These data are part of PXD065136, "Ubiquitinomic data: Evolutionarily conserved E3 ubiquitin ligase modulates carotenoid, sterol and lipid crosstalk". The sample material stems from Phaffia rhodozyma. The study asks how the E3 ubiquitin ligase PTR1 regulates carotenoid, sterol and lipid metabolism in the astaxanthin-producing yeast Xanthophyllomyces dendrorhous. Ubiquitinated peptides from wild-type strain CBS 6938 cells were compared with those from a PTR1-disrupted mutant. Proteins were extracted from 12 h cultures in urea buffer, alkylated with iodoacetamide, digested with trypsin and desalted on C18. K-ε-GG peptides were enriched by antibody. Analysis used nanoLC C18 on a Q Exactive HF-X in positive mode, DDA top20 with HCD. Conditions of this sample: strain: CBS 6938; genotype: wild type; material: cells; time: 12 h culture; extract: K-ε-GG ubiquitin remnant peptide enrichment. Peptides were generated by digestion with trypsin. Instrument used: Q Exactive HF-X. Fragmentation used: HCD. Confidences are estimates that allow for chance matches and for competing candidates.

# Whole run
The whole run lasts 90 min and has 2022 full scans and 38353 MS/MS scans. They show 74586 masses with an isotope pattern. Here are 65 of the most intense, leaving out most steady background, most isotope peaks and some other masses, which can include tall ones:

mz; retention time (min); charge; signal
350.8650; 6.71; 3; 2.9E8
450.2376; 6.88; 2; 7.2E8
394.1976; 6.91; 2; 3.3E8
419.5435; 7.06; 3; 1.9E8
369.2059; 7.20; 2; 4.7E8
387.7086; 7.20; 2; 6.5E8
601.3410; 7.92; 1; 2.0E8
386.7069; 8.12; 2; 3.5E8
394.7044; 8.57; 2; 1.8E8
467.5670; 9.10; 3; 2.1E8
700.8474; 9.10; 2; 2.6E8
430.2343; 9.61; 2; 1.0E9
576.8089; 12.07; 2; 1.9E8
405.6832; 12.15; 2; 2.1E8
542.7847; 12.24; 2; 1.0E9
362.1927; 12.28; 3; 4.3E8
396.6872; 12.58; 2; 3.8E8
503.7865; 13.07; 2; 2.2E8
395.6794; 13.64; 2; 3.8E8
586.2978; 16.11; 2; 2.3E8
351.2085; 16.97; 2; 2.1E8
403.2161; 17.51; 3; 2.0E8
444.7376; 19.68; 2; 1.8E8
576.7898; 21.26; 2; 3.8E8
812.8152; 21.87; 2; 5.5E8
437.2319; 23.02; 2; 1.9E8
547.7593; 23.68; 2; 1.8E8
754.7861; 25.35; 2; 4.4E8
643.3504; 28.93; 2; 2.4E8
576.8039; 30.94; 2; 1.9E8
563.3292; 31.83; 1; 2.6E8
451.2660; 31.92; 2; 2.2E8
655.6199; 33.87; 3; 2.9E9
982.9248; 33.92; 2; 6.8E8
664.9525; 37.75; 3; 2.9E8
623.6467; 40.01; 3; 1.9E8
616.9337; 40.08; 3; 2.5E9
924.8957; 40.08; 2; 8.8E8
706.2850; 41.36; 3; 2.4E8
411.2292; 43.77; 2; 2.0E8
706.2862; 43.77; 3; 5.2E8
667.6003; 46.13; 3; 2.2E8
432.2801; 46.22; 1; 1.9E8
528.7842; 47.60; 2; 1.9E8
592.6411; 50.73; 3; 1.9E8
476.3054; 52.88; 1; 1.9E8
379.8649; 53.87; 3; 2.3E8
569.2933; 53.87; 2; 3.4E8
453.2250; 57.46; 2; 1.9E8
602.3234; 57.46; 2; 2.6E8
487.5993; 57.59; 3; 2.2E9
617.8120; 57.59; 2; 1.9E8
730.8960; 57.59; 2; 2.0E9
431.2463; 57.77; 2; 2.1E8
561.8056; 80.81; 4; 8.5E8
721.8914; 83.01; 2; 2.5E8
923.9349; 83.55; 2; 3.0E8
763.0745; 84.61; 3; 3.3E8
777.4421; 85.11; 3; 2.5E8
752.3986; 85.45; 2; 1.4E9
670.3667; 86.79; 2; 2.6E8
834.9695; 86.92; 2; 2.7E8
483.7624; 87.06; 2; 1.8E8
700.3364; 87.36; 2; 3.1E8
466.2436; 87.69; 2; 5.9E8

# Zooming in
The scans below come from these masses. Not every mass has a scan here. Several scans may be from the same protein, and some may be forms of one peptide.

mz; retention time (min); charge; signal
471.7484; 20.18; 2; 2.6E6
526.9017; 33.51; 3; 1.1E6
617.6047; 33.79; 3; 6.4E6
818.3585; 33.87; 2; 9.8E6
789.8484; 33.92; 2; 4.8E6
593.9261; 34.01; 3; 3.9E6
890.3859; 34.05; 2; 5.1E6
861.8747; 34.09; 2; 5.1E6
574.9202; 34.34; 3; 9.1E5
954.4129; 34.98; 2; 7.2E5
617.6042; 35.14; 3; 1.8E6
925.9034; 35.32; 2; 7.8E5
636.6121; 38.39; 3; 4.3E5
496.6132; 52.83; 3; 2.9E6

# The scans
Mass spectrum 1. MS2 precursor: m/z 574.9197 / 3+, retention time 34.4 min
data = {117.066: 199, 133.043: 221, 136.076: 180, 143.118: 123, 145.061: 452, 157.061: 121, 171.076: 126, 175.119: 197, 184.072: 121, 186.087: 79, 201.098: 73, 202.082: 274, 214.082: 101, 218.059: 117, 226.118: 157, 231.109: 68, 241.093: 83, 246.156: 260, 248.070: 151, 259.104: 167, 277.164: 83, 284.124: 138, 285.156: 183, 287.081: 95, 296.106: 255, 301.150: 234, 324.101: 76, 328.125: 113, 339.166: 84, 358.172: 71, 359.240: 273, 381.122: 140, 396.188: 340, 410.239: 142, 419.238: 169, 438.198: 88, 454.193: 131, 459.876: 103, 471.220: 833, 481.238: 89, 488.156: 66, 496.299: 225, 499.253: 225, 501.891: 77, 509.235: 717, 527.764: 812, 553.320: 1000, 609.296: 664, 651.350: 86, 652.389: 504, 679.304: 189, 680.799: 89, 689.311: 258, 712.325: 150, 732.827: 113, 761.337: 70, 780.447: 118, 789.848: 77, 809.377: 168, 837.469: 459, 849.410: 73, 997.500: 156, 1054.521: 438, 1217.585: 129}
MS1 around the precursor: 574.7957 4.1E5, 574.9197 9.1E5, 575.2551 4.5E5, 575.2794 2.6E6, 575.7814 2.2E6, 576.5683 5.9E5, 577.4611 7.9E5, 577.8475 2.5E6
Fragment annotation:
| m/z | ion |
|---|---|
| 175.119 | y1 |
| 246.156 | y2 |
| 359.240 | y3 |
| 496.299 | y4 |
| 553.320 | y5 |
| 277.164 | y5(2+) |
| 652.389 | y6 |
| 780.447 | y7 |
| 837.469 | y8 |
| 419.238 | y8(2+) |
| 997.500 | y9 |
| 499.253 | y9(2+) |
| 1054.521 | y10 |
| 527.764 | y10(2+) |
| 1217.585 | y11 |
| 609.296 | y11(2+) |
| 689.311 | y12(2+) |
| 732.827 | y13(2+) |
| 761.337 | y14(2+) |
| 789.848 | y15(2+) |
| 145.061 | b2 |
| 202.082 | b3 |
| 259.104 | b4 |
| 680.799 | y12-NH3(2+) |
| 184.072 | b3-H2O |
| 241.093 | b4-H2O |
| 328.125 | b5-H2O |
| 488.156 | b6-H2O |
| 117.066 | a2 |
| 231.109 | a4 |
| 186.087 | internal GQ |
| 218.059 | internal GC(+57.02) |
| 248.070 | internal SC(+57.02) |
| 285.156 | internal GQV |
| 296.106 | internal C(+57.02)Y-CO |
| 324.101 | internal C(+57.02)Y |
| 381.122 | internal C(+57.02)YG |
| 133.043 | imm C(cam) |
| 136.076 | imm Y |
Putative peptide: SGGGSC(+57.02)YGC(+57.02)GQVGHLAR
Conf.: confident

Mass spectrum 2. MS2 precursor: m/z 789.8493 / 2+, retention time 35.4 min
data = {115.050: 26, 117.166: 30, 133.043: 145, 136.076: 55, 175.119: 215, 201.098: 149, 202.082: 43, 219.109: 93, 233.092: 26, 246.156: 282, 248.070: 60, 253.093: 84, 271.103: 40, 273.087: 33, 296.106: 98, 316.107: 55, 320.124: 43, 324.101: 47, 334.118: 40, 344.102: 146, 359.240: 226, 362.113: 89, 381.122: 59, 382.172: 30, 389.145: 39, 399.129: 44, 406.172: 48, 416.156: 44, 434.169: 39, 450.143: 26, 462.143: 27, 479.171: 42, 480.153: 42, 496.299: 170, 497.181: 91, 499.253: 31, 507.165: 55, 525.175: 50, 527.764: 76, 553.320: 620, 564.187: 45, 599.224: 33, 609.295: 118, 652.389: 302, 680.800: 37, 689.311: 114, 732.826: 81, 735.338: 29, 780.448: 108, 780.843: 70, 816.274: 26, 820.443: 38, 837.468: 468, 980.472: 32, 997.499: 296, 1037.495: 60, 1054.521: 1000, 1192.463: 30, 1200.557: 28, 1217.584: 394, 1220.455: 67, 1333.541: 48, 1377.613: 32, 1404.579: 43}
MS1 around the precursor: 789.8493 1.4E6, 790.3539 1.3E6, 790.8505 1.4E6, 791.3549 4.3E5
Relative to scan 1, the neutral mass is about 144.05 Da lighter. Shared peaks include that scan's y9, y9(2+), y10, y10(2+), y11, y11(2+), y12(2+) and y13(2+). Shifted by that mass: scan 1's b4 to 115.050 (b2 here).
Fragment annotation:
| m/z | ion |
|---|---|
| 175.119 | y1 |
| 246.156 | y2 |
| 359.240 | y3 |
| 496.299 | y4 |
| 553.320 | y5 |
| 652.389 | y6 |
| 780.448 | y7 |
| 837.468 | y8 |
| 997.499 | y9 |
| 499.253 | y9(2+) |
| 1054.521 | y10 |
| 527.764 | y10(2+) |
| 1217.584 | y11 |
| 609.295 | y11(2+) |
| 1377.613 | y12 |
| 689.311 | y12(2+) |
| 732.826 | y13(2+) |
| 115.050 | b2 |
| 202.082 | b3 |
| 362.113 | b4 |
| 525.175 | b5 |
| 1220.455 | b12 |
| 1333.541 | b13 |
| 1404.579 | b14 |
| 820.443 | y8-NH3 |
| 980.472 | y9-NH3 |
| 1037.495 | y10-NH3 |
| 1200.557 | y11-NH3 |
| 680.800 | y12-NH3(2+) |
| 344.102 | b4-H2O |
| 507.165 | b5-H2O |
| 564.187 | b6-H2O |
| 334.118 | a4 |
| 497.181 | a5 |
| 1192.463 | a12 |
| 780.843 | p-H2O(2+) |
| 248.070 | internal SC(+57.02) |
| 296.106 | internal C(+57.02)Y-CO |
| 324.101 | internal C(+57.02)Y |
| 381.122 | internal C(+57.02)YG |
| 133.043 | imm C(cam) |
| 136.076 | imm Y |
Putative peptide: GGSC(+57.02)YGC(+57.02)GQVGHLAR
Conf.: confident

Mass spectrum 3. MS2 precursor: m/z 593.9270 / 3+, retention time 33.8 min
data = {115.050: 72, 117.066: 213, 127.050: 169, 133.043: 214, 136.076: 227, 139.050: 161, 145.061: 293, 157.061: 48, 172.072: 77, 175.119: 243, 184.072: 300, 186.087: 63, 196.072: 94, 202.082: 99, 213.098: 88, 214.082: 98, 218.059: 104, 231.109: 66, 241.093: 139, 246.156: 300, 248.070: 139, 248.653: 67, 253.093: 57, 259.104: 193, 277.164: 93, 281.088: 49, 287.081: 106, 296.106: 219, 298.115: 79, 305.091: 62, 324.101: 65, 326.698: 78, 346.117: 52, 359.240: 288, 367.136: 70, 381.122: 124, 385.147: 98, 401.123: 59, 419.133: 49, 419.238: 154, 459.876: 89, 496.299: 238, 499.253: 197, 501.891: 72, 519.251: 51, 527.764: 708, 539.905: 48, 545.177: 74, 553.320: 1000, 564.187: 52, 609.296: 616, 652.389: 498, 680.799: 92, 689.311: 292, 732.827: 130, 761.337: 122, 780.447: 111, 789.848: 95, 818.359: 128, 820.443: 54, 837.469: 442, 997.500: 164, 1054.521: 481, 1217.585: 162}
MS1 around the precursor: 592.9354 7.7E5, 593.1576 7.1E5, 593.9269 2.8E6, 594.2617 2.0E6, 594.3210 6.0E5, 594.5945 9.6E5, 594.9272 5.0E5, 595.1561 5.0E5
Against scan 1, this peptide measures about 57.02 Da heavier. Recurring here: that scan's y10, y10(2+), y11, y11(2+), y12(2+), y13(2+), y14(2+) and y15(2+). Shifted by that mass: scan 1's b2 to 202.082 (b3 here), b3 to 259.104 (b4 here).
Fragment annotation:
| m/z | ion |
|---|---|
| 175.119 | y1 |
| 246.156 | y2 |
| 359.240 | y3 |
| 496.299 | y4 |
| 248.653 | y4(2+) |
| 553.320 | y5 |
| 277.164 | y5(2+) |
| 652.389 | y6 |
| 326.698 | y6(2+) |
| 780.447 | y7 |
| 837.469 | y8 |
| 419.238 | y8(2+) |
| 997.500 | y9 |
| 499.253 | y9(2+) |
| 1054.521 | y10 |
| 527.764 | y10(2+) |
| 1217.585 | y11 |
| 609.296 | y11(2+) |
| 689.311 | y12(2+) |
| 732.827 | y13(2+) |
| 761.337 | y14(2+) |
| 789.848 | y15(2+) |
| 818.359 | y16(2+) |
| 145.061 | b2 |
| 202.082 | b3 |
| 259.104 | b4 |
| 820.443 | y8-NH3 |
| 519.251 | y10-NH3(2+) |
| 680.799 | y12-NH3(2+) |
| 127.050 | b2-H2O |
| 184.072 | b3-H2O |
| 241.093 | b4-H2O |
| 298.115 | b5-H2O |
| 385.147 | b6-H2O |
| 545.177 | b7-H2O |
| 117.066 | a2 |
| 231.109 | a4 |
| 115.050 | internal GG |
| 172.072 | internal GGG |
| 186.087 | internal GQ |
| 218.059 | internal GC(+57.02) |
| 248.070 | internal SC(+57.02) |
| 287.081 | internal GSC(+57.02)-H2O |
| 296.106 | internal C(+57.02)Y-CO |
| 305.091 | internal GSC(+57.02) |
| 324.101 | internal C(+57.02)Y |
| 346.117 | internal C(+57.02)GQ |
| 381.122 | internal C(+57.02)YG |
| 133.043 | imm C(cam) |
| 136.076 | imm Y |
Putative peptide: GSGGGSC(+57.02)YGC(+57.02)GQVGHLAR
Conf.: confident

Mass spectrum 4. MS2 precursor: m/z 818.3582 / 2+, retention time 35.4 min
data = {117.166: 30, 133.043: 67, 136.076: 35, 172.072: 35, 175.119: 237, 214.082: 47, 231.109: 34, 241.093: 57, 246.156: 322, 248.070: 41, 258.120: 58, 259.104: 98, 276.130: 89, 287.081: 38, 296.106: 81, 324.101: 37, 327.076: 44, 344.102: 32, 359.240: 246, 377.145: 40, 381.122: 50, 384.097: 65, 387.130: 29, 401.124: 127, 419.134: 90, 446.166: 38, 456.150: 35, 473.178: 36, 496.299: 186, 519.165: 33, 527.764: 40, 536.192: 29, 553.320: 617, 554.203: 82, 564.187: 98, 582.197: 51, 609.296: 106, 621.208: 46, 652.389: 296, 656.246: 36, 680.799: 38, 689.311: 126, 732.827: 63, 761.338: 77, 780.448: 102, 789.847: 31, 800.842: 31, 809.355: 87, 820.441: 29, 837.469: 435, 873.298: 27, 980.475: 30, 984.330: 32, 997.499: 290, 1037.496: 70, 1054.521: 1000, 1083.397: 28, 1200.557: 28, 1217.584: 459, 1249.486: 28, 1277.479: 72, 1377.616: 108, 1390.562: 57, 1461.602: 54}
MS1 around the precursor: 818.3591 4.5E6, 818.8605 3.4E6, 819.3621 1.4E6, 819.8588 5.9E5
Against scan 2, the neutral mass is about 57.02 Da heavier. Shared peaks include that scan's y9, y10, y10(2+), y11, y11(2+), y12, y12(2+) and y13(2+). Shifted by that mass: scan 2's b2 to 172.072 (b3 here), b3 to 259.104 (b4 here), b4 to 419.134 (b5 here), b5 to 582.197 (b6 here), b12 to 1277.479 (b13 here).
Fragment annotation:
| m/z | ion |
|---|---|
| 175.119 | y1 |
| 246.156 | y2 |
| 359.240 | y3 |
| 496.299 | y4 |
| 553.320 | y5 |
| 652.389 | y6 |
| 780.448 | y7 |
| 837.469 | y8 |
| 997.499 | y9 |
| 1054.521 | y10 |
| 527.764 | y10(2+) |
| 1217.584 | y11 |
| 609.296 | y11(2+) |
| 1377.616 | y12 |
| 689.311 | y12(2+) |
| 732.827 | y13(2+) |
| 761.338 | y14(2+) |
| 789.847 | y15(2+) |
| 172.072 | b3 |
| 259.104 | b4 |
| 419.134 | b5 |
| 582.197 | b6 |
| 984.330 | b10 |
| 1083.397 | b11 |
| 1277.479 | b13 |
| 1390.562 | b14 |
| 1461.602 | b15 |
| 820.441 | y8-NH3 |
| 980.475 | y9-NH3 |
| 1037.496 | y10-NH3 |
| 1200.557 | y11-NH3 |
| 680.799 | y12-NH3(2+) |
| 241.093 | b4-H2O |
| 401.124 | b5-H2O |
| 564.187 | b6-H2O |
| 621.208 | b7-H2O |
| 231.109 | a4 |
| 554.203 | a6 |
| 1249.486 | a13 |
| 809.355 | p-H2O(2+) |
| 248.070 | internal SC(+57.02) |
| 296.106 | internal C(+57.02)Y-CO |
| 324.101 | internal C(+57.02)Y |
| 381.122 | internal C(+57.02)YG |
| 133.043 | imm C(cam) |
| 136.076 | imm Y |
Putative peptide: GGGSC(+57.02)YGC(+57.02)GQVGHLAR
Conf.: confident

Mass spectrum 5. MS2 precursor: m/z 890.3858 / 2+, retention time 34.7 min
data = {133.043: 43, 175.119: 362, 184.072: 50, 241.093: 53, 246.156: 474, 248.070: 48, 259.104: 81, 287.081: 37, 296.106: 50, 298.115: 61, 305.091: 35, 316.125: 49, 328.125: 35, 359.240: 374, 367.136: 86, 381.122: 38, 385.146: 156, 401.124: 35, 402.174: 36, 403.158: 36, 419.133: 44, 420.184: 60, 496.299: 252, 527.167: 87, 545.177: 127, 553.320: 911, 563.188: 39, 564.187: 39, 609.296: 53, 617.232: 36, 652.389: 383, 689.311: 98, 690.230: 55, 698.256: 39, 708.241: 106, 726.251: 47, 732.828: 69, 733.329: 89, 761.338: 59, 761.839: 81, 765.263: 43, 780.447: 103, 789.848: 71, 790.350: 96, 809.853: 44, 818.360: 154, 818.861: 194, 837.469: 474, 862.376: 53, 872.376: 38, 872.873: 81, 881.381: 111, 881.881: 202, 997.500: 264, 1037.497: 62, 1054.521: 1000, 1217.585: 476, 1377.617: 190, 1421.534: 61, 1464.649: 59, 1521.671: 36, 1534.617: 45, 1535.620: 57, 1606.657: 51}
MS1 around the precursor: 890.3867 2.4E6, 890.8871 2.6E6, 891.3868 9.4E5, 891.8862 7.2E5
The same neutral mass as scan 3, in a different charge state. Shared peaks include that scan's y10, y11, y11(2+), y12(2+), y13(2+), y14(2+), y15(2+) and y16(2+).
Fragment annotation:
| m/z | ion |
|---|---|
| 175.119 | y1 |
| 246.156 | y2 |
| 359.240 | y3 |
| 496.299 | y4 |
| 553.320 | y5 |
| 652.389 | y6 |
| 780.447 | y7 |
| 837.469 | y8 |
| 997.500 | y9 |
| 1054.521 | y10 |
| 1217.585 | y11 |
| 609.296 | y11(2+) |
| 1377.617 | y12 |
| 689.311 | y12(2+) |
| 1464.649 | y13 |
| 732.828 | y13(2+) |
| 1521.671 | y14 |
| 761.338 | y14(2+) |
| 789.848 | y15(2+) |
| 818.360 | y16(2+) |
| 259.104 | b4 |
| 316.125 | b5 |
| 403.158 | b6 |
| 563.188 | b7 |
| 726.251 | b8 |
| 1421.534 | b15 |
| 1534.617 | b16 |
| 1037.497 | y10-NH3 |
| 809.853 | y16-NH3(2+) |
| 184.072 | b3-H2O |
| 241.093 | b4-H2O |
| 298.115 | b5-H2O |
| 385.146 | b6-H2O |
| 545.177 | b7-H2O |
| 708.241 | b8-H2O |
| 765.263 | b9-H2O |
| 698.256 | a8 |
| 881.381 | p-H2O(2+) |
| 881.881 | p-NH3(2+) |
| 248.070 | internal SC(+57.02) |
| 287.081 | internal GSC(+57.02)-H2O |
| 305.091 | internal GSC(+57.02) |
| 381.122 | internal C(+57.02)YG |
| 133.043 | imm C(cam) |
| 733.329 | y13(2+) 13C |
| 761.839 | y14(2+) 13C |
| 790.350 | y15(2+) 13C |
| 818.861 | y16(2+) 13C |
| 1535.620 | b16 13C |
Putative peptide: GSGGGSC(+57.02)YGC(+57.02)GQVGHLAR
Conf.: confident

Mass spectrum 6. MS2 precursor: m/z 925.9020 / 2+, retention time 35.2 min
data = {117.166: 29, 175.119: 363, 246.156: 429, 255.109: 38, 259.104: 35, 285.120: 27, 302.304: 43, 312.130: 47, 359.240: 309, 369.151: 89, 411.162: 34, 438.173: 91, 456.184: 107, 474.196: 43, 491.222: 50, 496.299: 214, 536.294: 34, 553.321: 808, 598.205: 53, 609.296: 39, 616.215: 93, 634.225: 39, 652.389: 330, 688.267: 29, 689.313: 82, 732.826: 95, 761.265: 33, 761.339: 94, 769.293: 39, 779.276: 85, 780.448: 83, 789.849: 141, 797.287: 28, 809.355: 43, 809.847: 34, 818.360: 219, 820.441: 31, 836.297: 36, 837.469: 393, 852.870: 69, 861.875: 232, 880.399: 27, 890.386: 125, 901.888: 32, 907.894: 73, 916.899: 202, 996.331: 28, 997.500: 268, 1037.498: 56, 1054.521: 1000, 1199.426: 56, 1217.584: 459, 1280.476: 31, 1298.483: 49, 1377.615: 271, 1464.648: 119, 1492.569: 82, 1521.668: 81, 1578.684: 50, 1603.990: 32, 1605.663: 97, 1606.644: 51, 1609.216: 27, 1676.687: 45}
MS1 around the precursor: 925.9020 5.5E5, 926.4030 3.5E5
Relative to scan 3, the neutral mass is about 71.03 Da heavier. The peaks in common include scan 3's y10, y11, y11(2+), y12(2+), y13(2+), y14(2+), y15(2+) and y16(2+).
Fragment annotation:
| m/z | ion |
|---|---|
| 175.119 | y1 |
| 246.156 | y2 |
| 359.240 | y3 |
| 496.299 | y4 |
| 553.321 | y5 |
| 652.389 | y6 |
| 780.448 | y7 |
| 837.469 | y8 |
| 997.500 | y9 |
| 1054.521 | y10 |
| 1217.584 | y11 |
| 609.296 | y11(2+) |
| 1377.615 | y12 |
| 689.313 | y12(2+) |
| 1464.648 | y13 |
| 732.826 | y13(2+) |
| 1521.668 | y14 |
| 761.339 | y14(2+) |
| 1578.684 | y15 |
| 789.849 | y15(2+) |
| 818.360 | y16(2+) |
| 861.875 | y17(2+) |
| 890.386 | y18(2+) |
| 474.196 | b7 |
| 634.225 | b8 |
| 797.287 | b9 |
| 1199.426 | b13 |
| 1298.483 | b14 |
| 1492.569 | b16 |
| 1605.663 | b17 |
| 1676.687 | b18 |
| 536.294 | y5-NH3 |
| 820.441 | y8-NH3 |
| 1037.498 | y10-NH3 |
| 809.355 | y16-H2O(2+) |
| 809.847 | y16-NH3(2+) |
| 852.870 | y17-H2O(2+) |
| 255.109 | b4-H2O |
| 312.130 | b5-H2O |
| 369.151 | b6-H2O |
| 456.184 | b7-H2O |
| 616.215 | b8-H2O |
| 779.276 | b9-H2O |
| 836.297 | b10-H2O |
| 996.331 | b11-H2O |
| 1280.476 | b14-H2O |
| 769.293 | a9 |
| 916.899 | p-H2O(2+) |
| 259.104 | internal GSGG |
Putative peptide: AGSGGGSC(+57.02)YGC(+57.02)GQVGHLAR
Conf.: confident

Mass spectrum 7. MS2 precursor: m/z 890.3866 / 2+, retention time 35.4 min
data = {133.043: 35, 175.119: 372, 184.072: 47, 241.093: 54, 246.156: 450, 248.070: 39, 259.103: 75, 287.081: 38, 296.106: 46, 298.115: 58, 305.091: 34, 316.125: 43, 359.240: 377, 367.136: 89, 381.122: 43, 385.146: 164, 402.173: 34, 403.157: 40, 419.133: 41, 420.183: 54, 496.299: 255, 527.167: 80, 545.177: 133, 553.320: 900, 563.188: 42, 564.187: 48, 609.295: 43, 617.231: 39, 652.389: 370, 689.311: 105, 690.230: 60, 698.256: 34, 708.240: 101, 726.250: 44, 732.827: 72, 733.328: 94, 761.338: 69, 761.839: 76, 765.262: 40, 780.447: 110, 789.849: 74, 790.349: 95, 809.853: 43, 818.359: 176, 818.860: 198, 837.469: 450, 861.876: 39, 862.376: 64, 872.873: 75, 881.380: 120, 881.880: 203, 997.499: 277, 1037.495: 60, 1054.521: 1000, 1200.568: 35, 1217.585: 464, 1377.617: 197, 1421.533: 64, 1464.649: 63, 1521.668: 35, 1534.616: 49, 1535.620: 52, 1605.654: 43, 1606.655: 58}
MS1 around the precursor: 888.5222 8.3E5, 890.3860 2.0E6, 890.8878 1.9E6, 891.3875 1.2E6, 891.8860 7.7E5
Same neutral mass as scan 3, at another charge, but 2 min later. The peaks in common include scan 3's y10, y11, y11(2+), y12(2+), y13(2+), y14(2+), y15(2+) and y16(2+).
Fragment annotation:
| m/z | ion |
|---|---|
| 175.119 | y1 |
| 246.156 | y2 |
| 359.240 | y3 |
| 496.299 | y4 |
| 553.320 | y5 |
| 652.389 | y6 |
| 780.447 | y7 |
| 837.469 | y8 |
| 997.499 | y9 |
| 1054.521 | y10 |
| 1217.585 | y11 |
| 609.295 | y11(2+) |
| 1377.617 | y12 |
| 689.311 | y12(2+) |
| 1464.649 | y13 |
| 732.827 | y13(2+) |
| 1521.668 | y14 |
| 761.338 | y14(2+) |
| 789.849 | y15(2+) |
| 818.359 | y16(2+) |
| 861.876 | y17(2+) |
| 259.103 | b4 |
| 316.125 | b5 |
| 403.157 | b6 |
| 563.188 | b7 |
| 726.250 | b8 |
| 1421.533 | b15 |
| 1534.616 | b16 |
| 1605.654 | b17 |
| 1037.495 | y10-NH3 |
| 1200.568 | y11-NH3 |
| 809.853 | y16-NH3(2+) |
| 184.072 | b3-H2O |
| 241.093 | b4-H2O |
| 298.115 | b5-H2O |
| 385.146 | b6-H2O |
| 545.177 | b7-H2O |
| 708.240 | b8-H2O |
| 765.262 | b9-H2O |
| 698.256 | a8 |
| 881.380 | p-H2O(2+) |
| 881.880 | p-NH3(2+) |
| 248.070 | internal SC(+57.02) |
| 287.081 | internal GSC(+57.02)-H2O |
| 305.091 | internal GSC(+57.02) |
| 381.122 | internal C(+57.02)YG |
| 133.043 | imm C(cam) |
| 733.328 | y13(2+) 13C |
| 761.839 | y14(2+) 13C |
| 790.349 | y15(2+) 13C |
| 818.860 | y16(2+) 13C |
| 862.376 | y17(2+) 13C |
| 1535.620 | b16 13C |
| 1606.655 | b17 13C |
Putative peptide: GSGGGSC(+57.02)YGC(+57.02)GQVGHLAR
Conf.: confident

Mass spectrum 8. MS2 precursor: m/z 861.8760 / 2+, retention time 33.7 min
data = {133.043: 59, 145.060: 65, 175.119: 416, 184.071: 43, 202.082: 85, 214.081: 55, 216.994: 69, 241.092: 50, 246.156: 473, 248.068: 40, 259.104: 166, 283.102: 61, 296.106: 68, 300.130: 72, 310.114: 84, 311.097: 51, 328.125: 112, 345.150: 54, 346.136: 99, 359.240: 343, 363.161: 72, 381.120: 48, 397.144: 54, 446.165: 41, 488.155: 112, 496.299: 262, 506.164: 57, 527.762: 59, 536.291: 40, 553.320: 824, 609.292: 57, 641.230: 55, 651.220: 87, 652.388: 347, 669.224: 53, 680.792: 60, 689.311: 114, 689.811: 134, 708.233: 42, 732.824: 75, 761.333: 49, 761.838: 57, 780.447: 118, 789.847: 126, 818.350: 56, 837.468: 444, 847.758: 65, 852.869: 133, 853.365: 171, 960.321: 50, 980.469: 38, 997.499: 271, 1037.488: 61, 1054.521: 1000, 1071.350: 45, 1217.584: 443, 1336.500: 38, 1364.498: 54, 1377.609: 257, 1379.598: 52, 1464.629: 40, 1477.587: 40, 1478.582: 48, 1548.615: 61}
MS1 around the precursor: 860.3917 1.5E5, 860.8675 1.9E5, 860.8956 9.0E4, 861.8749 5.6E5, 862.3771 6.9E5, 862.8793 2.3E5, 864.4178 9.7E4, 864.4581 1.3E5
Same neutral mass as scan 1, in a different charge state. Shared peaks include that scan's y10, y10(2+), y11, y11(2+), y12(2+), y13(2+), y14(2+) and y15(2+).
Fragment annotation:
| m/z | ion |
|---|---|
| 175.119 | y1 |
| 246.156 | y2 |
| 359.240 | y3 |
| 496.299 | y4 |
| 553.320 | y5 |
| 652.388 | y6 |
| 780.447 | y7 |
| 837.468 | y8 |
| 997.499 | y9 |
| 1054.521 | y10 |
| 527.762 | y10(2+) |
| 1217.584 | y11 |
| 609.292 | y11(2+) |
| 1377.609 | y12 |
| 689.311 | y12(2+) |
| 732.824 | y13(2+) |
| 761.333 | y14(2+) |
| 789.847 | y15(2+) |
| 818.350 | y16(2+) |
| 145.060 | b2 |
| 202.082 | b3 |
| 259.104 | b4 |
| 346.136 | b5 |
| 506.164 | b6 |
| 669.224 | b7 |
| 1071.350 | b11 |
| 1364.498 | b14 |
| 1477.587 | b15 |
| 1548.615 | b16 |
| 536.291 | y5-NH3 |
| 980.469 | y9-NH3 |
| 1037.488 | y10-NH3 |
| 680.792 | y12-NH3(2+) |
| 184.071 | b3-H2O |
| 241.092 | b4-H2O |
| 328.125 | b5-H2O |
| 488.155 | b6-H2O |
| 651.220 | b7-H2O |
| 708.233 | b8-H2O |
| 641.230 | a7 |
| 852.869 | p-H2O(2+) |
| 853.365 | p-NH3(2+) |
| 248.068 | internal SC(+57.02) |
| 381.120 | internal C(+57.02)YG |
| 133.043 | imm C(cam) |
| 689.811 | y12(2+) 13C |
| 761.838 | y14(2+) 13C |
| 1478.582 | b15 13C |
Putative peptide: SGGGSC(+57.02)YGC(+57.02)GQVGHLAR
Conf.: confident

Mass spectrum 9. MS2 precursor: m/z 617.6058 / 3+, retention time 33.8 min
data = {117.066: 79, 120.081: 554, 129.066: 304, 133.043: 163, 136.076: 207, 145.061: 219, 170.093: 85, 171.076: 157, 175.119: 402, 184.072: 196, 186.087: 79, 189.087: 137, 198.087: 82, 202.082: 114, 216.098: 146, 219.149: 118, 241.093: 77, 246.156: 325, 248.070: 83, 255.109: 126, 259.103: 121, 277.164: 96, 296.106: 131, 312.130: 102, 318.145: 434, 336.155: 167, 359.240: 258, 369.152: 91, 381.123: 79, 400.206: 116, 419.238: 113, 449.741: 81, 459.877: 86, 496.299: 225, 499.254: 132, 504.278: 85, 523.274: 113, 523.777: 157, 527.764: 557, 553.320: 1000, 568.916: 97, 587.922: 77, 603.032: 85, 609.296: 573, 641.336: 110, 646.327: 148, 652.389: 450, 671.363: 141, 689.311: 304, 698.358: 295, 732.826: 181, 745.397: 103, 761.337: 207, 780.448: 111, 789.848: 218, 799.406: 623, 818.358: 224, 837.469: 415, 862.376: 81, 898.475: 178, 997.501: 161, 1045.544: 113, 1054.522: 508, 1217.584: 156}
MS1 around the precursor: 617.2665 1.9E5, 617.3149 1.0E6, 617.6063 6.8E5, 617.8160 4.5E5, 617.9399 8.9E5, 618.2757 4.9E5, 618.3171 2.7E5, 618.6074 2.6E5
Same neutral mass as scan 6, at another charge. The peaks in common include scan 6's y10, y11, y11(2+), y12(2+), y13(2+), y14(2+), y15(2+) and y16(2+).
Fragment annotation:
| m/z | ion |
|---|---|
| 175.119 | y1 |
| 246.156 | y2 |
| 359.240 | y3 |
| 496.299 | y4 |
| 553.320 | y5 |
| 277.164 | y5(2+) |
| 652.389 | y6 |
| 780.448 | y7 |
| 837.469 | y8 |
| 419.238 | y8(2+) |
| 997.501 | y9 |
| 499.254 | y9(2+) |
| 1054.522 | y10 |
| 527.764 | y10(2+) |
| 1217.584 | y11 |
| 609.296 | y11(2+) |
| 689.311 | y12(2+) |
| 732.826 | y13(2+) |
| 761.337 | y14(2+) |
| 789.848 | y15(2+) |
| 818.358 | y16(2+) |
| 129.066 | b2 |
| 216.098 | b3 |
| 198.087 | b3-H2O |
| 255.109 | b4-H2O |
| 312.130 | b5-H2O |
| 369.152 | b6-H2O |
| 117.066 | internal GS-CO |
| 145.061 | internal GS |
| 184.072 | internal GSG-H2O |
| 186.087 | internal GQ |
| 202.082 | internal GSG |
| 248.070 | internal SC(+57.02) |
| 259.103 | internal GSGG |
| 381.123 | internal C(+57.02)YG |
| 133.043 | imm C(cam) |
| 136.076 | imm Y |
Putative peptide: AGSGGGSC(+57.02)YGC(+57.02)GQVGHLAR
Conf.: confident

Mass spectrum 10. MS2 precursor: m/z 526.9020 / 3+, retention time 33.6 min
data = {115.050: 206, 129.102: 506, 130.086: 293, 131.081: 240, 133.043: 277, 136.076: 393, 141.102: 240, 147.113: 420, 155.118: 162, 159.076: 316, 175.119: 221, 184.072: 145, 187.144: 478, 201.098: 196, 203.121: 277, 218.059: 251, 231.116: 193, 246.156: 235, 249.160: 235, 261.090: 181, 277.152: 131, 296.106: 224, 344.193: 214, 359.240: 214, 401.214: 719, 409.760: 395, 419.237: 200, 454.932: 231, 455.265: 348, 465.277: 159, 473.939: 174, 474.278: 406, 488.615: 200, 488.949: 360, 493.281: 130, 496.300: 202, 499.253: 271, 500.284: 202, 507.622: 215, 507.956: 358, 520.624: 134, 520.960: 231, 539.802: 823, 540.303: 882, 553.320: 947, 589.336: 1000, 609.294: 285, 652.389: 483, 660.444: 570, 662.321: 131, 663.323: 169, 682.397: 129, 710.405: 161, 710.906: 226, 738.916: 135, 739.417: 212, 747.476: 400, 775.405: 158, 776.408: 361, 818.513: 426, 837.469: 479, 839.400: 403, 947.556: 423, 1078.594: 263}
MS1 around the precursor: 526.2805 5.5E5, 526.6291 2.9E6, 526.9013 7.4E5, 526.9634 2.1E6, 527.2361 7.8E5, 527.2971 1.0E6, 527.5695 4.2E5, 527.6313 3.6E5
Same neutral mass as scan 2, in a different charge state, but 2 min earlier. Shared peaks include scan 2's y2, y3, y4, y5, y6, y8, y9(2+) and y11(2+).
Fragment annotation:
| m/z | ion |
|---|---|
| 175.119 | y1 |
| 246.156 | y2 |
| 359.240 | y3 |
| 496.300 | y4 |
| 553.320 | y5 |
| 652.389 | y6 |
| 837.469 | y8 |
| 419.237 | y8(2+) |
| 499.253 | y9(2+) |
| 609.294 | y11(2+) |
| 115.050 | b2 |
| 184.072 | b3-H2O |
| 133.043 | imm C(cam) |
| 136.076 | imm Y |
Putative peptide: GGSC(+57.02)YGC(+57.02)GQVGHLAR
Conf.: confident

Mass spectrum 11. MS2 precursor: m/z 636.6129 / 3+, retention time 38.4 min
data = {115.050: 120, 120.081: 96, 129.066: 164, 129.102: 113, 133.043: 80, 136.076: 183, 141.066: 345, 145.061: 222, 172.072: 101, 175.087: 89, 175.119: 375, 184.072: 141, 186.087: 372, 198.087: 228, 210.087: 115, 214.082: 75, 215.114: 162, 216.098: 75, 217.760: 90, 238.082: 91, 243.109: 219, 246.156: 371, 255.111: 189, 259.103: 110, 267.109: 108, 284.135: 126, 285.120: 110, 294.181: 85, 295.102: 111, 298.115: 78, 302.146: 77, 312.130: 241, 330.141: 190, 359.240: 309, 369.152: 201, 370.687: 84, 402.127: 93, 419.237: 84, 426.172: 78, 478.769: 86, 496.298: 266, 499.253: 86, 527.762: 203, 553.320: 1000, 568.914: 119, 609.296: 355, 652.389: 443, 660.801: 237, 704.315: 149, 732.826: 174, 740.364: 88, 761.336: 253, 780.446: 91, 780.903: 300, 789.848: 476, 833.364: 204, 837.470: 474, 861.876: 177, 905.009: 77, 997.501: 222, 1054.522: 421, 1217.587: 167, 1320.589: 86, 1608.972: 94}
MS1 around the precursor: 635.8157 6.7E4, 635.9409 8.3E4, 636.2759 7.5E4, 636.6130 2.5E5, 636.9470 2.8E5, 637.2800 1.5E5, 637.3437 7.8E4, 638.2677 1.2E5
Against scan 9, the neutral mass is about 57.02 Da heavier. Recurring here: that scan's y9(2+), y10, y10(2+), y11, y11(2+), y13(2+), y14(2+) and y15(2+). Shifted by that mass: scan 9's b2 to 186.087 (b3 here).
Fragment annotation:
| m/z | ion |
|---|---|
| 175.119 | y1 |
| 246.156 | y2 |
| 359.240 | y3 |
| 496.298 | y4 |
| 553.320 | y5 |
| 652.389 | y6 |
| 780.446 | y7 |
| 837.470 | y8 |
| 419.237 | y8(2+) |
| 997.501 | y9 |
| 499.253 | y9(2+) |
| 1054.522 | y10 |
| 527.762 | y10(2+) |
| 1217.587 | y11 |
| 609.296 | y11(2+) |
| 732.826 | y13(2+) |
| 761.336 | y14(2+) |
| 789.848 | y15(2+) |
| 861.876 | y17(2+) |
| 129.066 | b2 |
| 186.087 | b3 |
| 330.141 | b5 |
| 255.111 | b4-H2O |
| 312.130 | b5-H2O |
| 369.152 | b6-H2O |
| 426.172 | b7-H2O |
| 302.146 | a5 |
| 115.050 | internal GG |
| 145.061 | internal GS |
| 172.072 | internal GGG |
| 198.087 | internal AGS-H2O |
| 216.098 | internal AGS |
| 259.103 | internal GSGG |
| 133.043 | imm C(cam) |
| 136.076 | imm Y |
Putative peptide: GAGSGGGSC(+57.02)YGC(+57.02)GQVGHLAR
Conf.: confident

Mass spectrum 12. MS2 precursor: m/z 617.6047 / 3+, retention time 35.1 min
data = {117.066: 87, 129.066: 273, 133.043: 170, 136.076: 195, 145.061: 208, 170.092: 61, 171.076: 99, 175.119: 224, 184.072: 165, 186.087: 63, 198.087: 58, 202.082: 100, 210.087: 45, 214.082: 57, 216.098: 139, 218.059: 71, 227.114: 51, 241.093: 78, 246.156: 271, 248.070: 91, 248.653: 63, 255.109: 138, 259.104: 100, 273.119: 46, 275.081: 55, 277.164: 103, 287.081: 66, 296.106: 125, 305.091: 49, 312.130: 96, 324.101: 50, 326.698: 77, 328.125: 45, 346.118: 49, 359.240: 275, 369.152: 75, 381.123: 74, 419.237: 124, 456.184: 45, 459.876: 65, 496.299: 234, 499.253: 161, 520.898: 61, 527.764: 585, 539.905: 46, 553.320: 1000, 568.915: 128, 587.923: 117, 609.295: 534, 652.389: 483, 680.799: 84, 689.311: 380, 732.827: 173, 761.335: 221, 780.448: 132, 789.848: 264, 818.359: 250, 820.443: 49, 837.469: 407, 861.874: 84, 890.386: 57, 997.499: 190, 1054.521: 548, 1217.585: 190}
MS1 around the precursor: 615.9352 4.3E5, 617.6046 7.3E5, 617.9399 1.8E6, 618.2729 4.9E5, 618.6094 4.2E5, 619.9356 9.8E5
The same neutral mass as scan 6, in a different charge state and at about the same time. Recurring here: that scan's y11(2+), y12(2+), y13(2+), y14(2+), y15(2+), y16(2+), y17(2+) and y18(2+).
Fragment annotation:
| m/z | ion |
|---|---|
| 175.119 | y1 |
| 246.156 | y2 |
| 359.240 | y3 |
| 496.299 | y4 |
| 248.653 | y4(2+) |
| 553.320 | y5 |
| 277.164 | y5(2+) |
| 652.389 | y6 |
| 326.698 | y6(2+) |
| 780.448 | y7 |
| 837.469 | y8 |
| 419.237 | y8(2+) |
| 997.499 | y9 |
| 499.253 | y9(2+) |
| 1054.521 | y10 |
| 527.764 | y10(2+) |
| 1217.585 | y11 |
| 609.295 | y11(2+) |
| 689.311 | y12(2+) |
| 732.827 | y13(2+) |
| 761.335 | y14(2+) |
| 789.848 | y15(2+) |
| 818.359 | y16(2+) |
| 861.874 | y17(2+) |
| 890.386 | y18(2+) |
| 129.066 | b2 |
| 216.098 | b3 |
| 273.119 | b4 |
| 820.443 | y8-NH3 |
| 680.799 | y12-NH3(2+) |
| 198.087 | b3-H2O |
| 255.109 | b4-H2O |
| 312.130 | b5-H2O |
| 369.152 | b6-H2O |
| 456.184 | b7-H2O |
| 117.066 | internal GS-CO |
| 145.061 | internal GS |
| 184.072 | internal GSG-H2O |
| 186.087 | internal GQ |
| 202.082 | internal GSG |
| 218.059 | internal GC(+57.02) |
| 248.070 | internal SC(+57.02) |
| 259.104 | internal GSGG |
| 275.081 | internal GC(+57.02)G |
| 287.081 | internal GSC(+57.02)-H2O |
| 296.106 | internal C(+57.02)Y-CO |
| 305.091 | internal GSC(+57.02) |
| 324.101 | internal C(+57.02)Y |
| 346.118 | internal C(+57.02)GQ |
| 381.123 | internal C(+57.02)YG |
| 133.043 | imm C(cam) |
| 136.076 | imm Y |
Putative peptide: AGSGGGSC(+57.02)YGC(+57.02)GQVGHLAR
Conf.: confident

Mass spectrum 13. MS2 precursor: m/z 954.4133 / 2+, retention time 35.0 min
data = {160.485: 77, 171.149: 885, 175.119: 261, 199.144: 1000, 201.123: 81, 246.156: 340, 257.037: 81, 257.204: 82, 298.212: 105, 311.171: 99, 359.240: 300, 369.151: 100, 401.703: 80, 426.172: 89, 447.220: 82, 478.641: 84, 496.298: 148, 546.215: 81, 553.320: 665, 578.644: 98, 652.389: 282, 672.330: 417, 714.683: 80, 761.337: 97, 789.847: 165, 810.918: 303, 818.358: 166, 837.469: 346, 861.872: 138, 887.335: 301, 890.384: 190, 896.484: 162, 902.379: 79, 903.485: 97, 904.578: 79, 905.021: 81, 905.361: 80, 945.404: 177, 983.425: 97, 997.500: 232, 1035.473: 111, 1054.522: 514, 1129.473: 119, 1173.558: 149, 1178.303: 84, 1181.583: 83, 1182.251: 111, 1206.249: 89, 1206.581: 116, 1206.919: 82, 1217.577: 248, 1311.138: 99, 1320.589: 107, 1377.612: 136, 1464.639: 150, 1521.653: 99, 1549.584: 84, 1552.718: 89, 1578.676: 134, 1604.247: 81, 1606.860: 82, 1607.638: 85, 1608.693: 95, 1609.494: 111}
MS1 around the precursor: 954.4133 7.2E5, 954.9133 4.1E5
The same neutral mass as scan 11, at another charge, but 3 min earlier. The peaks in common include that scan's y6, y8, y9, y10, y11, y14(2+), y15(2+) and y17(2+).
Fragment annotation:
| m/z | ion |
|---|---|
| 175.119 | y1 |
| 246.156 | y2 |
| 359.240 | y3 |
| 496.298 | y4 |
| 553.320 | y5 |
| 652.389 | y6 |
| 837.469 | y8 |
| 997.500 | y9 |
| 1054.522 | y10 |
| 1217.577 | y11 |
| 1377.612 | y12 |
| 1464.639 | y13 |
| 1521.653 | y14 |
| 761.337 | y14(2+) |
| 1578.676 | y15 |
| 789.847 | y15(2+) |
| 818.358 | y16(2+) |
| 861.872 | y17(2+) |
| 890.384 | y18(2+) |
| 1549.584 | b17 |
| 369.151 | b6-H2O |
| 426.172 | b7-H2O |
| 945.404 | p-H2O(2+) |
Putative peptide: GAGSGGGSC(+57.02)YGC(+57.02)GQVGHLAR
Conf.: confident

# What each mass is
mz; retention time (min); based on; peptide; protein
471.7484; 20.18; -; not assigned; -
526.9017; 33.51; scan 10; GGSC(+57.02)YGC(+57.02)GQVGHLAR; Zinc knuckle domain protein (A0A0F7SHP6)
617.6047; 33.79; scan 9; AGSGGGSC(+57.02)YGC(+57.02)GQVGHLAR; Zinc knuckle domain protein (A0A0F7SHP6)
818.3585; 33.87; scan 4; GGGSC(+57.02)YGC(+57.02)GQVGHLAR; Zinc knuckle domain protein (A0A0F7SHP6)
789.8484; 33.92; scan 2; GGSC(+57.02)YGC(+57.02)GQVGHLAR; Zinc knuckle domain protein (A0A0F7SHP6)
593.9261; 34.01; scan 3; GSGGGSC(+57.02)YGC(+57.02)GQVGHLAR; Zinc knuckle domain protein (A0A0F7SHP6)
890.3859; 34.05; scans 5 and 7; GSGGGSC(+57.02)YGC(+57.02)GQVGHLAR; Zinc knuckle domain protein (A0A0F7SHP6)
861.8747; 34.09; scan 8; SGGGSC(+57.02)YGC(+57.02)GQVGHLAR; Zinc knuckle domain protein (A0A0F7SHP6)
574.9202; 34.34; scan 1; SGGGSC(+57.02)YGC(+57.02)GQVGHLAR; Zinc knuckle domain protein (A0A0F7SHP6)
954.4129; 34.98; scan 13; GAGSGGGSC(+57.02)YGC(+57.02)GQVGHLAR; Zinc knuckle domain protein (A0A0F7SHP6)
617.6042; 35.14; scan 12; AGSGGGSC(+57.02)YGC(+57.02)GQVGHLAR; Zinc knuckle domain protein (A0A0F7SHP6)
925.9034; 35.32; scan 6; AGSGGGSC(+57.02)YGC(+57.02)GQVGHLAR; Zinc knuckle domain protein (A0A0F7SHP6)
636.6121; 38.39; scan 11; GAGSGGGSC(+57.02)YGC(+57.02)GQVGHLAR; Zinc knuckle domain protein (A0A0F7SHP6)
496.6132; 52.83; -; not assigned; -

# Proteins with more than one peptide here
- Scans 1, 2, 3, 4, 5, 6, 7, 8, 9, 10, 11, 12 and 13: 6 peptides of Zinc knuckle domain protein (A0A0F7SHP6, Phaffia rhodozyma). These scans cover residues 133-152 of its 187 residues.